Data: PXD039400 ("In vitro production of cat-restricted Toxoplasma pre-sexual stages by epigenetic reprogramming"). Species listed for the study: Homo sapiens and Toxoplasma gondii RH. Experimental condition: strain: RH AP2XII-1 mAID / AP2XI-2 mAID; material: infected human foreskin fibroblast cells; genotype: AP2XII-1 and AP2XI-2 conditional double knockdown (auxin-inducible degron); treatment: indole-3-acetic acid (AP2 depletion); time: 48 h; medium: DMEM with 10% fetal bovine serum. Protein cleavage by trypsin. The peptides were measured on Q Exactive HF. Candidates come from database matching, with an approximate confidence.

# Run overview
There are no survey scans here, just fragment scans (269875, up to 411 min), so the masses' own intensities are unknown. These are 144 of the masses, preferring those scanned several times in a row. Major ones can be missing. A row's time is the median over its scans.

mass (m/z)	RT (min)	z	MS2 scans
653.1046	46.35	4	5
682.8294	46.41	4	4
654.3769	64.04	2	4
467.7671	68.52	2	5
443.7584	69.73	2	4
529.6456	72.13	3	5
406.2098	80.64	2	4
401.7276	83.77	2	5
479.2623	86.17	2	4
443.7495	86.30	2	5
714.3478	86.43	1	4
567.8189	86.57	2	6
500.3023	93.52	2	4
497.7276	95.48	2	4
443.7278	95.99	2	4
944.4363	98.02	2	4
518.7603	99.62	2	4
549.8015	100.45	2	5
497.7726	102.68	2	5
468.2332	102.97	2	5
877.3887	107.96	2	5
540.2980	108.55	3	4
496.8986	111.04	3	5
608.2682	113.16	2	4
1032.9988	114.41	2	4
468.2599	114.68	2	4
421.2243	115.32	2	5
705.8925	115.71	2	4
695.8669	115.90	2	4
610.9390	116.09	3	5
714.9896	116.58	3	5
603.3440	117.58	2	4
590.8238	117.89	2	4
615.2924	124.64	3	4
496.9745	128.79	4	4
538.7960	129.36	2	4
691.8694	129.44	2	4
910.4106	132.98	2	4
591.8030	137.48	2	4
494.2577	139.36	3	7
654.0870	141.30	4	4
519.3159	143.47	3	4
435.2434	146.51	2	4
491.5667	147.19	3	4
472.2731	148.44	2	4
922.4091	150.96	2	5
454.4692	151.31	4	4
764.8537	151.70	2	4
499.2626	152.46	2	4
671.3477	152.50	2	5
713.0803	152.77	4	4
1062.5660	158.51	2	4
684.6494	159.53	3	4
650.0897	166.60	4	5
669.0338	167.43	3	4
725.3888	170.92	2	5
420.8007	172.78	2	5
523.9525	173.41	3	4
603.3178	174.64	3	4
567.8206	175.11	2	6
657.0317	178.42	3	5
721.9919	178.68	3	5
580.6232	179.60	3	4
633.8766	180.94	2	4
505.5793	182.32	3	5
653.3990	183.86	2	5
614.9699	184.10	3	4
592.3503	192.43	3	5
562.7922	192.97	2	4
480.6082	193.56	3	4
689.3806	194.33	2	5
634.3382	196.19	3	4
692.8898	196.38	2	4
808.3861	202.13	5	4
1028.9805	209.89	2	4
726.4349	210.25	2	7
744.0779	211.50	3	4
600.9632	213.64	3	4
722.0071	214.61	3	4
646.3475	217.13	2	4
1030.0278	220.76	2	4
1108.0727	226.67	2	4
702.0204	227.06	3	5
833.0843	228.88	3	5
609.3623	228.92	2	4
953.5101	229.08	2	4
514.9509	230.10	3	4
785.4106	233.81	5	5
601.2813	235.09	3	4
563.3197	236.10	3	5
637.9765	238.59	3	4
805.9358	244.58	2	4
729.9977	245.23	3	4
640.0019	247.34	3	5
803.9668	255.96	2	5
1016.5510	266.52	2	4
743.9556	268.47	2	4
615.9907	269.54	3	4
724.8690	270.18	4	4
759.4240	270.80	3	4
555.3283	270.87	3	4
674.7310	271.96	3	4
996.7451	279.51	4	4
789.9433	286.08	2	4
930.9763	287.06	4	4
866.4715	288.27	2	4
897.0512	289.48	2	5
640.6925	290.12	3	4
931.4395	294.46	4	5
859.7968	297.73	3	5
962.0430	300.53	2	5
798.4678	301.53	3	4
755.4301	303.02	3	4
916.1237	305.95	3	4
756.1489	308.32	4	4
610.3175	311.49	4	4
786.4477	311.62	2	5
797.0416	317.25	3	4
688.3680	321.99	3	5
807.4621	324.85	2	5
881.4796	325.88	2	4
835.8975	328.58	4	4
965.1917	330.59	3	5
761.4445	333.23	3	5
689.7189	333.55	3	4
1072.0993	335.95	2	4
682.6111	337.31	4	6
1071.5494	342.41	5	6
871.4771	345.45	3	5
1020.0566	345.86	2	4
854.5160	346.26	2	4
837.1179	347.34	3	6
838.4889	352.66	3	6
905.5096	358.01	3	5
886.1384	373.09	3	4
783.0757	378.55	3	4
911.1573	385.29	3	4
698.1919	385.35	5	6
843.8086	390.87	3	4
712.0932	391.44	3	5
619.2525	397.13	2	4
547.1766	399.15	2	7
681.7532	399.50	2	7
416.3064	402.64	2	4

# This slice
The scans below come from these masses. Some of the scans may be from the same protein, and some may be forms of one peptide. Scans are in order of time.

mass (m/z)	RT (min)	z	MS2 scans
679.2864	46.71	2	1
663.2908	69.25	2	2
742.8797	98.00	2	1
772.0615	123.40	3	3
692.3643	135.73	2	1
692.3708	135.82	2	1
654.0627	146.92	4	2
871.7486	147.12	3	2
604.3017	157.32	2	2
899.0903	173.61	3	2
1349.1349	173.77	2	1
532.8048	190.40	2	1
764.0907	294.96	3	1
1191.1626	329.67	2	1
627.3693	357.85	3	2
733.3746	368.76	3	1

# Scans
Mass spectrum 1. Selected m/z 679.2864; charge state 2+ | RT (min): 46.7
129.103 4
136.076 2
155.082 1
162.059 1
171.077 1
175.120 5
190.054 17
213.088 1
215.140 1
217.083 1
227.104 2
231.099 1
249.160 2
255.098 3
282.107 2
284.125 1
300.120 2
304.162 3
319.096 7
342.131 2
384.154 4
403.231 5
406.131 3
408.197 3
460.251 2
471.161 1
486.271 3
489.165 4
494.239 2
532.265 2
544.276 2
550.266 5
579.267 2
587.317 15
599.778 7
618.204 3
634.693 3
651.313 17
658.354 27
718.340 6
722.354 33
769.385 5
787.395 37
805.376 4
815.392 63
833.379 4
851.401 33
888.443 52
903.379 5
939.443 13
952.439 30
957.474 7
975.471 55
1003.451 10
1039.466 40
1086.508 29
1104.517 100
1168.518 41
Assigned peaks: 162.06 a1, 175.12 y1, 190.05 b1, 255.10 b2-64, 304.16 y2, 319.10 b2, 342.13 b3-64, 403.23 y3, 406.13 b3, 486.27 y4-64, 489.17 b4-18, 550.27 y4, 587.32 y5-64, 618.20 b5-18, 651.31 y5, 658.35 y6-64, 722.35 y6, 787.40 y7-64, 833.38 y7-18, 851.40 y7, 888.44 y8-64, 952.44 y8, 975.47 y9-64, 1039.47 y9, 1104.52 y10-64, 1168.52 y10
Peptide candidates:
  (ac)-M(ox)ESTEATM(ox)VER - near certain, 99%

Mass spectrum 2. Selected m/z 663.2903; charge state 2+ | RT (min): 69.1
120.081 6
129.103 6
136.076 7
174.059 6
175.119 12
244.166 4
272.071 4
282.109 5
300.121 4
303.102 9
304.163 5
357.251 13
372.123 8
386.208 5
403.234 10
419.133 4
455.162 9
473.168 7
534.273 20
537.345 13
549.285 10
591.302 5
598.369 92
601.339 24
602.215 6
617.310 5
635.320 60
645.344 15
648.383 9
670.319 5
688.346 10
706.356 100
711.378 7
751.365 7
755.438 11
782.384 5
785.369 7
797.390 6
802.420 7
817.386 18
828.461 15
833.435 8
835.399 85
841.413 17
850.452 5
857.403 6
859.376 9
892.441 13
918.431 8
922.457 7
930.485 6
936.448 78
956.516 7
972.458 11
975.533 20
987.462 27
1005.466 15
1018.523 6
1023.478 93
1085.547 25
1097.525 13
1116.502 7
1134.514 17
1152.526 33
Compared with scan 1, this peptide measures about 31.99 Da lighter. The peaks in common include scan 1's y1, y2 and y3.
Assigned peaks: 174.06 b1, 175.12 y1, 303.10 b2, 304.16 y2, 372.12 b3-18, 386.21 y3-17, 403.23 y3, 473.17 b4-18, 534.27 y4, 602.22 b5-18, 617.31 y5-18, 635.32 y5, 688.35 y6-18, 706.36 y6, 817.39 y7-18, 835.40 y7, 918.43 y8-18, 936.45 y8, 1005.47 y9-18, 1023.48 y9, 1134.51 y10-18, 1152.53 y10
Peptide candidates:
  (ac)-MESTEATMVER - near certain, 99%

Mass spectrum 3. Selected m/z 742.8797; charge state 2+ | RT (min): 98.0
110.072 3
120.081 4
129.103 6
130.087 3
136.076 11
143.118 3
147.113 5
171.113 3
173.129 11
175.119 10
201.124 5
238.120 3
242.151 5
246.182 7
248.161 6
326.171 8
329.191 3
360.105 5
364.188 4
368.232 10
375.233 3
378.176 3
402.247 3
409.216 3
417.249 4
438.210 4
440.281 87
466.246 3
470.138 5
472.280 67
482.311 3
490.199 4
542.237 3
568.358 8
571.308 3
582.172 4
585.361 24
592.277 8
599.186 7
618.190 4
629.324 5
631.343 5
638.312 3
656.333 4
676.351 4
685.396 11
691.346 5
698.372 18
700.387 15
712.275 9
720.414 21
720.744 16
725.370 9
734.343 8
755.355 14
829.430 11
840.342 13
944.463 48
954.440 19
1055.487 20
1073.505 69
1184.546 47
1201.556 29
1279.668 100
Assigned peaks: 129.10 y1-18, 130.09 y1-17, 143.12 a2, 147.11 y1, 171.11 b2, 242.15 int IQ, 246.18 y2, 326.17 int DLP, 360.11 int DED, 472.28 y4, 585.36 y5, 592.28 y10-18^2, 638.31 b6-18, 656.33 b6, 700.39 y6, 829.43 y7, 944.46 y8, 1055.49 y9-18, 1073.51 y9, 1184.55 y10-17, 1201.56 y10
Peptide candidates:
  GLIQEDEDLPEVK - near certain, 99%

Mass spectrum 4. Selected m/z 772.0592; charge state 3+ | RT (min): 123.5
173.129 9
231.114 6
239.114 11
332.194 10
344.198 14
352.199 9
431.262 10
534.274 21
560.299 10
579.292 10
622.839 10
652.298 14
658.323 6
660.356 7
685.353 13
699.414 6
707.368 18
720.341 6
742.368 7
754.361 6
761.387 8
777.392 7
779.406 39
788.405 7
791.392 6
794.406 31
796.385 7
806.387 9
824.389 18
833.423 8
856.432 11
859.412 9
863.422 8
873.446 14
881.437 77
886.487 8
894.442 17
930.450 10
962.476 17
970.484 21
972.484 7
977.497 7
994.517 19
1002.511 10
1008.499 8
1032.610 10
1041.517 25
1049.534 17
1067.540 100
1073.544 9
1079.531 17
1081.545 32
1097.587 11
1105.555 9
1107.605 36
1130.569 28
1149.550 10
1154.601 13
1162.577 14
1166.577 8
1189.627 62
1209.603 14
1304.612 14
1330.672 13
Assigned peaks: 173.13 a2, 332.19 y4, 431.26 y5, 560.30 y6, 707.37 y7, 761.39 b7-18, 779.41 b7, 794.41 y8, 859.41 b8-17, 863.42 y9-18, 881.44 y9, 977.50 b9, 994.52 y10, 1081.55 y11, 1105.56 b11, 1162.58 b12, 1209.60 y13
Peptide candidates:
  SIELAHQPTGAGASLSSFEVGGAK - near certain, 99%

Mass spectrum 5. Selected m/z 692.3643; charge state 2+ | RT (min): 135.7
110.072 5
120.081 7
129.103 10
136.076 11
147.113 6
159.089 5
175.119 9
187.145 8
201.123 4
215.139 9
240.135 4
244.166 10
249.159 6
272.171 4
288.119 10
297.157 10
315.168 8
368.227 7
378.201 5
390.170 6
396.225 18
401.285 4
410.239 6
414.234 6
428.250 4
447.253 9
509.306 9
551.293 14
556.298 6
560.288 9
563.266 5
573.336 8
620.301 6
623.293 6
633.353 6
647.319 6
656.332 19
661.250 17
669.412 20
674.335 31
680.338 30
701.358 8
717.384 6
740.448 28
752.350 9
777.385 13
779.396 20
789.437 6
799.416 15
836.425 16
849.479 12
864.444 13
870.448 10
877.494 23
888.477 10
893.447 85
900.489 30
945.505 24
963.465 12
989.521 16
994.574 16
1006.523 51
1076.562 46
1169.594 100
Assigned peaks: 120.08 imm F, 136.08 imm Y, 175.12 y1, 187.15 a2, 215.14 b2, 378.20 b3, 551.29 y5, 680.34 y6, 779.40 y7, 893.45 y8, 1006.52 y9, 1169.59 y10
Peptide candidates:
  TIYINVEGATFR - very likely, 90%

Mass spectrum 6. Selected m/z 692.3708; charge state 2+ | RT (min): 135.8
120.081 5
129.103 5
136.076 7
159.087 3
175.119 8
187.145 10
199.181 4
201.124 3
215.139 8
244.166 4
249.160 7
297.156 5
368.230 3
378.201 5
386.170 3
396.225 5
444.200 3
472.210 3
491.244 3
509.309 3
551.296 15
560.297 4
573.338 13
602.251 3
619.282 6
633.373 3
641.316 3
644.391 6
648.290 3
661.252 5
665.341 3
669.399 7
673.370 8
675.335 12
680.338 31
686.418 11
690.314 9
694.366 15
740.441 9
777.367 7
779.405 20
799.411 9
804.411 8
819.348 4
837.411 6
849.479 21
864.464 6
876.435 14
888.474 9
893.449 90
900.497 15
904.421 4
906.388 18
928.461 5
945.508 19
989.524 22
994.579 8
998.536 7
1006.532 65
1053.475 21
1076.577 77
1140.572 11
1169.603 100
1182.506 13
Same precursor as scan 5 and at about the same time. The peaks in common include that scan's b3, y1, y5, y6, y7, y8, y9 and y10.
Assigned peaks: 120.08 imm F, 136.08 imm Y, 175.12 y1, 187.15 a2, 215.14 b2, 378.20 b3, 551.30 y5, 680.34 y6, 779.41 y7, 893.45 y8, 1006.53 y9, 1169.60 y10
Peptide candidates:
  TIYINVEGATFR - near certain, 99%

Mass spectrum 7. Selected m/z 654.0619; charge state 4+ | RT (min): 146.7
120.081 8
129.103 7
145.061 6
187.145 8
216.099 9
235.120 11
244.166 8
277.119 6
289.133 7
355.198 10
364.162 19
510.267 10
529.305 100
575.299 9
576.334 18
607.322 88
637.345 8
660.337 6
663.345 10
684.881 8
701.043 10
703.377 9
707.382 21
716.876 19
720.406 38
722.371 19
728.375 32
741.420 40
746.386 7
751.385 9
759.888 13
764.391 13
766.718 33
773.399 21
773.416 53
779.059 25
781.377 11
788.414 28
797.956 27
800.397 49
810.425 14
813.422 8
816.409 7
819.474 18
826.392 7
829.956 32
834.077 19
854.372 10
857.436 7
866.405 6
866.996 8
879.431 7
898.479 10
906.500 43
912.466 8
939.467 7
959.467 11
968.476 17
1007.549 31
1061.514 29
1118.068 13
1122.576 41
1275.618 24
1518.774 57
Assigned peaks: 120.08 imm F, 129.10 y1-18, 145.06 b2, 216.10 b3, 244.17 y2, 355.20 y3-18, 364.16 int PHE, 510.27 y4, 607.32 y5, 703.38 y6-17, 720.41 y6, 751.39 y14-17^2, 759.89 y14^2, 819.47 y7, 854.37 b15^2, 906.50 y8, 959.47 y17-18^2, 968.48 y17^2, 1007.55 y9, 1061.51 y18^2, 1122.58 y10, 1518.77 y14
Peptide candidates:
  SGAFEWEC(cam)KPGEIDTSVLPHEPK - near certain, 99%

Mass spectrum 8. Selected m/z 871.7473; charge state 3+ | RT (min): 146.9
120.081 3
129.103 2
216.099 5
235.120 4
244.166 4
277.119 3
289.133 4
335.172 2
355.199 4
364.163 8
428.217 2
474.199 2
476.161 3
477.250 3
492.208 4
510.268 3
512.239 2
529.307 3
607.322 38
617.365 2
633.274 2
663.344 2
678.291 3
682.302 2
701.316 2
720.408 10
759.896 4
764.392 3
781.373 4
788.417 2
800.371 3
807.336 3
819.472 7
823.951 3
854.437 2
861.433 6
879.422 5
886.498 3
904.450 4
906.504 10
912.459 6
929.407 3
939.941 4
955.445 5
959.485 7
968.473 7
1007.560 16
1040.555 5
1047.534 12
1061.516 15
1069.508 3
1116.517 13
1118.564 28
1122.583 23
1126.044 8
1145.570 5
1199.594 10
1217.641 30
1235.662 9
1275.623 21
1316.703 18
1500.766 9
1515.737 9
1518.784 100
The same neutral mass as scan 7, in a different charge state and at about the same time. Recurring here: scan 7's y7, y8, y9, y10, y14, y14^2, y17^2 and y18^2.
Assigned peaks: 120.08 imm F, 129.10 y1-18, 216.10 b3, 235.12 int PH, 244.17 y2, 277.12 int FE, 289.13 int C(cam)K, 355.20 y3-18, 364.16 int PHE, 474.20 b5-18, 476.16 int WEC(cam), 477.25 int LPHE, 492.21 b5, 510.27 y4, 512.24 int PGEID, 607.32 y5, 678.29 b6, 720.41 y6, 759.90 y14^2, 807.34 b7, 819.47 y7, 823.95 y15^2, 906.50 y8, 959.49 y17-18^2, 968.47 y17^2, 1007.56 y9, 1061.52 y18^2, 1122.58 y10, 1126.04 y19^2, 1199.59 y20^2, 1217.64 y11-18, 1235.66 y11, 1500.77 y14-18, 1518.78 y14
Peptide candidates:
  SGAFEWEC(cam)KPGEIDTSVLPHEPK - near certain, 99%
Probably mixed in: AGAEVVVASVEDTEIVR [z=2] - 428.22 b5, 617.37 y5, 861.43 y7, 1047.53 y9, 1316.70 y12

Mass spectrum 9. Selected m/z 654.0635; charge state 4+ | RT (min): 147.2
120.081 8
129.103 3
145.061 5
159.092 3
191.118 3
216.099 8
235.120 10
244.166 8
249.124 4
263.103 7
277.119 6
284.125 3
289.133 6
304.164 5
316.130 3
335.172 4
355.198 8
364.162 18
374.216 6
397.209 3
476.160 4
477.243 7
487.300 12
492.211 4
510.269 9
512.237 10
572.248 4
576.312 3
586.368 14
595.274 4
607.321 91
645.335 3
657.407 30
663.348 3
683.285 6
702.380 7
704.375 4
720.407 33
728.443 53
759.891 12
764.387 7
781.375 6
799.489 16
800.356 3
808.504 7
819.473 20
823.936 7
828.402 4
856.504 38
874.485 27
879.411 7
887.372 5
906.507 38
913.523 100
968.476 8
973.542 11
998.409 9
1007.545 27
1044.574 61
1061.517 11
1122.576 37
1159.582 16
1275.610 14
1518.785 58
Same neutral mass as scan 8, in a different charge state and at about the same time. Recurring here: scan 8's y8, y9, y10, y14, y14^2, y15^2, y17^2 and y18^2.
Assigned peaks: 120.08 imm F, 129.10 y1-18, 145.06 b2, 159.09 imm W, 216.10 b3, 235.12 int PH, 244.17 y2, 249.12 int FE-28, 277.12 int FE, 284.13 int PGE, 289.13 int C(cam)K, 304.16 y5^2, 316.13 int EW, 355.20 y3-18, 364.16 int PHE, 397.21 int PGEI, 476.16 int WEC(cam), 477.24 int LPHE, 492.21 b5, 510.27 y4, 512.24 int PGEID, 607.32 y5, 720.41 y6, 759.89 y14^2, 819.47 y7, 823.94 y15^2, 906.51 y8, 968.48 y17^2, 1007.55 y9, 1061.52 y18^2, 1122.58 y10, 1518.79 y14
Peptide candidates:
  SGAFEWEC(cam)KPGEIDTSVLPHEPK - near certain, 99%
Probably mixed in: FDMGGAAAVLGAAR [z=2] - 263.10 b2, 374.22 y4, 487.30 y5, 586.37 y6, 657.41 y7, 728.44 y8, 856.50 y10, 913.52 y11

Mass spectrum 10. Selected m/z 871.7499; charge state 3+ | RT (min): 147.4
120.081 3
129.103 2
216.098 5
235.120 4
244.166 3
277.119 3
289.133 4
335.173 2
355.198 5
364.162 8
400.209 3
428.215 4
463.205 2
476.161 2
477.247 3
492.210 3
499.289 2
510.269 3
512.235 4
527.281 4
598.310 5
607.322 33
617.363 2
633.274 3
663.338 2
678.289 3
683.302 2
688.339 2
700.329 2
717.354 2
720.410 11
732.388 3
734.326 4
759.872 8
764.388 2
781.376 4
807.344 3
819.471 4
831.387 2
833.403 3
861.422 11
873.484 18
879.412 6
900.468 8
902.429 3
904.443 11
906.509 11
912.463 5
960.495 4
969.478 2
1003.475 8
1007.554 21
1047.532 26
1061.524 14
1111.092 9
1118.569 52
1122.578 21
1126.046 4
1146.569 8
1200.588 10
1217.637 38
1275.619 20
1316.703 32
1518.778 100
The same neutral mass as scan 9, in a different charge state and at about the same time. Shared peaks include that scan's y5, y6, y7, y8, y9, y10, y14 and y18^2.
Assigned peaks: 120.08 imm F, 129.10 y1-18, 216.10 b3, 235.12 int PH, 244.17 y2, 277.12 int FE, 289.13 int C(cam)K, 355.20 y3-18, 364.16 int PHE, 476.16 int WEC(cam), 477.25 int LPHE, 492.21 b5, 510.27 y4, 512.24 int PGEID, 607.32 y5, 678.29 b6, 720.41 y6, 807.34 b7, 819.47 y7, 906.51 y8, 1007.55 y9, 1061.52 y18^2, 1122.58 y10, 1126.05 y19^2, 1217.64 y11-18, 1518.78 y14
Peptide candidates:
  SGAFEWEC(cam)KPGEIDTSVLPHEPK - near certain, 99%

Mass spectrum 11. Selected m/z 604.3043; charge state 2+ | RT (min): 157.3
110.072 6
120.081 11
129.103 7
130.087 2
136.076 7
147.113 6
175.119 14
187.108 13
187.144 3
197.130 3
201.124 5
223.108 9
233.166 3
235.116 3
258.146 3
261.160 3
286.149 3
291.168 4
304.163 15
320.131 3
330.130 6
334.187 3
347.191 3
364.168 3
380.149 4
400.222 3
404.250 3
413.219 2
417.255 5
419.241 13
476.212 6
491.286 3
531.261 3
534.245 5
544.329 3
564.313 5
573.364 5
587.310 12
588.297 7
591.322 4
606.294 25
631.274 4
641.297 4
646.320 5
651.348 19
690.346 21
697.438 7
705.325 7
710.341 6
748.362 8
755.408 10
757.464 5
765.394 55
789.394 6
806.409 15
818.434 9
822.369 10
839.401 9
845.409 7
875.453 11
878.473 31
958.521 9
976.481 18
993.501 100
Assigned peaks: 120.08 imm F, 175.12 y1, 187.11 a2, 233.17 int FL-28, 261.16 int FL, 286.15 y2-18, 304.16 y2, 330.13 b3, 400.22 y3-17, 564.31 y4, 651.35 y5, 748.36 y6-17, 765.39 y6, 878.47 y7, 976.48 y8-17, 993.50 y8
Peptide candidates:
  DVDLNSFLER - near certain, 99%

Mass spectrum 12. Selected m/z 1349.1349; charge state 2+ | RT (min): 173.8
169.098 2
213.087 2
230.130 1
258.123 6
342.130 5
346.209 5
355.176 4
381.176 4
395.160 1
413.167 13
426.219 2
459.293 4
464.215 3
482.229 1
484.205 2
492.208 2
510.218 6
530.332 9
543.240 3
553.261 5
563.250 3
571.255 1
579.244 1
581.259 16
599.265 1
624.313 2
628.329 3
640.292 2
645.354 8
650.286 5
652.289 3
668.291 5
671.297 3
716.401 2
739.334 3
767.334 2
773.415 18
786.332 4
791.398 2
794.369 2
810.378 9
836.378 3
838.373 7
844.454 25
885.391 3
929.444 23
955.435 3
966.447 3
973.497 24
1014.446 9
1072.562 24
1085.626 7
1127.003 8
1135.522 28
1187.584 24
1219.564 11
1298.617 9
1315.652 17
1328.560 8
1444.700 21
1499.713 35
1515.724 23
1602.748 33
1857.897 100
Assigned peaks: 169.10 int PA, 213.09 int PD, 230.13 a2, 258.12 b2, 342.13 int PDE, 346.21 y3, 355.18 b3, 381.18 int PAPD, 413.17 int APDE, 426.22 b4, 459.29 y4, 510.22 int PAPDE, 530.33 y5, 543.24 int PSASAE, 581.26 int PAPDEA, 628.33 y6-17, 645.35 y6, 716.40 y7, 767.33 b7, 773.42 y8, 810.38 a8, 838.37 b8, 844.45 y9, 929.44 y19^2, 973.50 y10, 1072.56 y11, 1127.00 y23-17^2, 1135.52 y23^2, 1187.58 y12, 1219.56 y25^2, 1298.62 y13-17, 1315.65 y13, 1444.70 y14, 1515.72 y15, 1602.75 y16, 1857.90 y19
Peptide candidates:
  AWPAPDEAPSASAEQDVEAGADALAQK at M+2 - near certain, 99%

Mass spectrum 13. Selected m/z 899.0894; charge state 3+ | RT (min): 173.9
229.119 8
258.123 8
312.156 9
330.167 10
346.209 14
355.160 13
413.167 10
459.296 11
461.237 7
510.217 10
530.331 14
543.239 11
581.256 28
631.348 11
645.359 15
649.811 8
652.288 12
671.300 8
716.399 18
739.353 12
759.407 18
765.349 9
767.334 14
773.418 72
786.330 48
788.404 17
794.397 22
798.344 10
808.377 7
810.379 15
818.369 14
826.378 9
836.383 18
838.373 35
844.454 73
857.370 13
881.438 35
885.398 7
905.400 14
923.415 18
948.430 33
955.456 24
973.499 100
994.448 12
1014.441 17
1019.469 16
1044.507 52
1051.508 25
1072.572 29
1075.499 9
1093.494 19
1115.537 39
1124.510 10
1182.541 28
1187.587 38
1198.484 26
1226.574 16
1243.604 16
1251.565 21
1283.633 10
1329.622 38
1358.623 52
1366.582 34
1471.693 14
Assigned peaks: 258.12 b2, 346.21 y3, 413.17 int APDE, 459.30 y4, 510.22 int PAPDE, 530.33 y5, 543.24 int PSASAE, 581.26 int PAPDEA, 645.36 y6, 649.81 y13-17^2, 716.40 y7, 767.33 b7, 773.42 y8, 810.38 a8, 838.37 b8, 844.45 y9, 973.50 y10, 1072.57 y11, 1075.50 b11-18, 1093.49 b11, 1187.59 y12, 1251.57 b13
Peptide candidates:
  AWPAPDEAPSASAEQDVEAGADALAQK - near certain, 99%

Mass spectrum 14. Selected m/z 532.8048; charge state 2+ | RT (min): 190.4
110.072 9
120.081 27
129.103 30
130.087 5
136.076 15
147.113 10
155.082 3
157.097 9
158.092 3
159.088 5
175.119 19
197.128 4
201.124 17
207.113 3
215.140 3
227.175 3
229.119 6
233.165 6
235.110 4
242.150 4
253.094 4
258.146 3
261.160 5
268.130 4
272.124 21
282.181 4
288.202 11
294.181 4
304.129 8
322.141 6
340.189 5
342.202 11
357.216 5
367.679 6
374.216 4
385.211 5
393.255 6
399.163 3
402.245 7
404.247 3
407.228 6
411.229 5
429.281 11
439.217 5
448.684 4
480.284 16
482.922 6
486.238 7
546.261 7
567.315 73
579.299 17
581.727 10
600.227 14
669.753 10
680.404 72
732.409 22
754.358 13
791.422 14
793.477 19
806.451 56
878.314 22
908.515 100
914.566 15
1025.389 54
Assigned peaks: 120.08 imm F, 129.10 a2, 130.09 y1-17, 147.11 y1, 157.10 b2, 201.12 int LS, 207.11 int SF-28, 227.18 int LL, 229.12 int DL, 235.11 int SF, 272.12 b3, 304.13 int SSF-18, 322.14 int SSF, 342.20 int DLL, 357.22 a4, 385.21 b4, 393.26 y3, 480.28 y4, 567.32 y5, 680.40 y6, 793.48 y7, 908.52 y8
Peptide candidates:
  GVDLLSSFVK - near certain, 99%

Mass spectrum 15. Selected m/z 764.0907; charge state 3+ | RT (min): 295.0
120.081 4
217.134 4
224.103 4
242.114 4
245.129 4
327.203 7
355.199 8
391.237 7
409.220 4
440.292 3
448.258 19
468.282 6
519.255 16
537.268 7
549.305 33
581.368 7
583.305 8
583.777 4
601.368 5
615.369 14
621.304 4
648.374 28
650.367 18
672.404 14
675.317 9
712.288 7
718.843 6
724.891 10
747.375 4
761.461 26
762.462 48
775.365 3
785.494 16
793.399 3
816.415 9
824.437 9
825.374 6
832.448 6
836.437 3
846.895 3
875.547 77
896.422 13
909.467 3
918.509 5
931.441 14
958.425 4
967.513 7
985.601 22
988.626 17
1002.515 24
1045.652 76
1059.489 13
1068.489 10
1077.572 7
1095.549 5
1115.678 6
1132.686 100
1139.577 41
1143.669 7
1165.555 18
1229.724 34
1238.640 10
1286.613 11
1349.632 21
Assigned peaks: 120.08 imm F, 724.89 y12^2, 816.42 y6, 832.45 y14^2, 1002.52 y8, 1139.58 y9, 1238.64 y10
Peptide candidates:
  LPFVAVTNPLVHSVYETYLK - very likely, 90%
Probably mixed in: VQDDEVGDGTTSVTVLAAELLR [z=3] - 601.37 y5, 672.40 y6, 785.49 y7, 985.60 y9

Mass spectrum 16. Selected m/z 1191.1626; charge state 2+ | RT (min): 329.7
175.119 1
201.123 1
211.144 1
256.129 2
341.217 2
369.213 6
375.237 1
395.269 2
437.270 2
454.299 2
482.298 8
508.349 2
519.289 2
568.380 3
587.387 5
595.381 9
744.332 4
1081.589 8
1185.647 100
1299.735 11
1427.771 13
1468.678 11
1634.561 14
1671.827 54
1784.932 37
Assigned peaks: 175.12 y1, 201.12 int LS, 211.14 int IP, 256.13 b3, 341.22 a4, 369.21 b4, 375.24 y3, 454.30 a5, 482.30 b5, 508.35 int PALLL, 587.39 y5, 595.38 b6, 1185.65 y11, 1427.77 y13, 1784.93 y16
Peptide candidates:
  SPALLLLDEEIPLSEGDLVSLR at M+2 - near certain, 99%

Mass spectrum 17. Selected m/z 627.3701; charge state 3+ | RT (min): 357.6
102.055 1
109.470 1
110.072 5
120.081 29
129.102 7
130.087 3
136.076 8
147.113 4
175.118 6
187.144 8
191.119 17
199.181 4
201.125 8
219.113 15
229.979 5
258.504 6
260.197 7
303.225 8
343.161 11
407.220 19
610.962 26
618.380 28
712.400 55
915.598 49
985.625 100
Assigned peaks: 102.06 imm E, 110.07 imm H, 120.08 imm F, 129.10 y1-18, 130.09 y1-17, 147.11 y1, 191.12 a2, 201.13 int VT, 219.11 b2, 260.20 y2, 985.63 y9
Peptide candidates:
  FATIPDHLALIVTEVLK - very likely, 90%

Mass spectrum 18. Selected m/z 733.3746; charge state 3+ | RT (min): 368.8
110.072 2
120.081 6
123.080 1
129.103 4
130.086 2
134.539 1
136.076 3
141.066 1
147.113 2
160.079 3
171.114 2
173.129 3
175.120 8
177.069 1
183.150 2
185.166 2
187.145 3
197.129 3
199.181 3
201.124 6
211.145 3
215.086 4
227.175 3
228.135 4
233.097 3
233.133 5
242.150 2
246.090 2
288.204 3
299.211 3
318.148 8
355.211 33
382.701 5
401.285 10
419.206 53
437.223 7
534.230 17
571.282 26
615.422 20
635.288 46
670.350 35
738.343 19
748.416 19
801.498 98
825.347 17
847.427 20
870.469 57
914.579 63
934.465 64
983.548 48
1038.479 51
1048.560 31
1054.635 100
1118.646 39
Assigned peaks: 120.08 imm F, 175.12 y1, 197.13 b2-64, 228.14 int GGI, 233.13 a2, 318.15 b3, 355.21 y3-64, 419.21 y3, 534.23 y4, 571.28 y5-64, 635.29 y5, 670.35 y6-64, 738.34 b6, 847.43 y7, 870.47 y8-64, 934.47 y8, 983.55 y9-64, 1038.48 b10
Peptide candidates:
  M(ox)IGFLC(cam)SVGGIISLVTDPM(ox)R - very likely, 90%

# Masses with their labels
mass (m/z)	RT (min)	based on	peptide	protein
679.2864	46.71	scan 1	(ac)-M(ox)ESTEATM(ox)VER	ApiAT5-3
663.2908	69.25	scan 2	(ac)-MESTEATMVER	ApiAT5-3
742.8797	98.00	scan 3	GLIQEDEDLPEVK	Protein-serine/threonine kinase (V4YN72)
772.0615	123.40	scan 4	SIELAHQPTGAGASLSSFEVGGAK	ApiAT5-3
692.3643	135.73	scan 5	TIYINVEGATFR	ApiAT5-3
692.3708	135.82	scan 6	TIYINVEGATFR	ApiAT5-3
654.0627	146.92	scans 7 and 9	SGAFEWEC(cam)KPGEIDTSVLPHEPK	ApiAT5-3
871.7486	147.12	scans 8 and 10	SGAFEWEC(cam)KPGEIDTSVLPHEPK	ApiAT5-3
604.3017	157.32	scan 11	DVDLNSFLER	Protein-serine/threonine kinase (V4YN72)
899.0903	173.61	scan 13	AWPAPDEAPSASAEQDVEAGADALAQK	ApiAT5-3
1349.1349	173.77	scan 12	AWPAPDEAPSASAEQDVEAGADALAQK at M+2	ApiAT5-3
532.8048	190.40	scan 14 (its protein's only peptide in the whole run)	GVDLLSSFVK	Uncharacterized protein (B9QP51) (rests on one peptide)
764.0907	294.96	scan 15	LPFVAVTNPLVHSVYETYLK	Protein-serine/threonine kinase (V4YN72)
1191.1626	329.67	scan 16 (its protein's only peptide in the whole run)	SPALLLLDEEIPLSEGDLVSLR at M+2	Uncharacterized protein (B9QP51) (rests on one peptide)
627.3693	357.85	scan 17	FATIPDHLALIVTEVLK	Protein-serine/threonine kinase (V4YN72)
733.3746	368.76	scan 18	M(ox)IGFLC(cam)SVGGIISLVTDPM(ox)R	ApiAT5-3

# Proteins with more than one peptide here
- Scans 1, 2, 4, 5, 6, 7, 8, 9, 10, 12, 13 and 18: 6 peptides of Aromatic and large neutral amino acid transporter 5-3 (ApiAT5-3, A0A7J6K338, Toxoplasma gondii). These scans cover residues 1-11, 24-47, 106-128, 243-254, 280-306 and 445-464 of its 504 residues.
- Scans 3, 11, 15 and 17: 4 peptides of Protein-serine/threonine kinase (TGVEG_318560, V4YN72, Toxoplasma gondii). These scans cover residues 145-164, 215-224, 294-310 and 333-345 of its 468 residues.
- Scans 14 and 16: 2 peptides of Uncharacterized protein (BN1205_109260, B9QP51, Toxoplasma gondii). These scans cover residues 873-882 and 1170-1191 of its 1652 residues.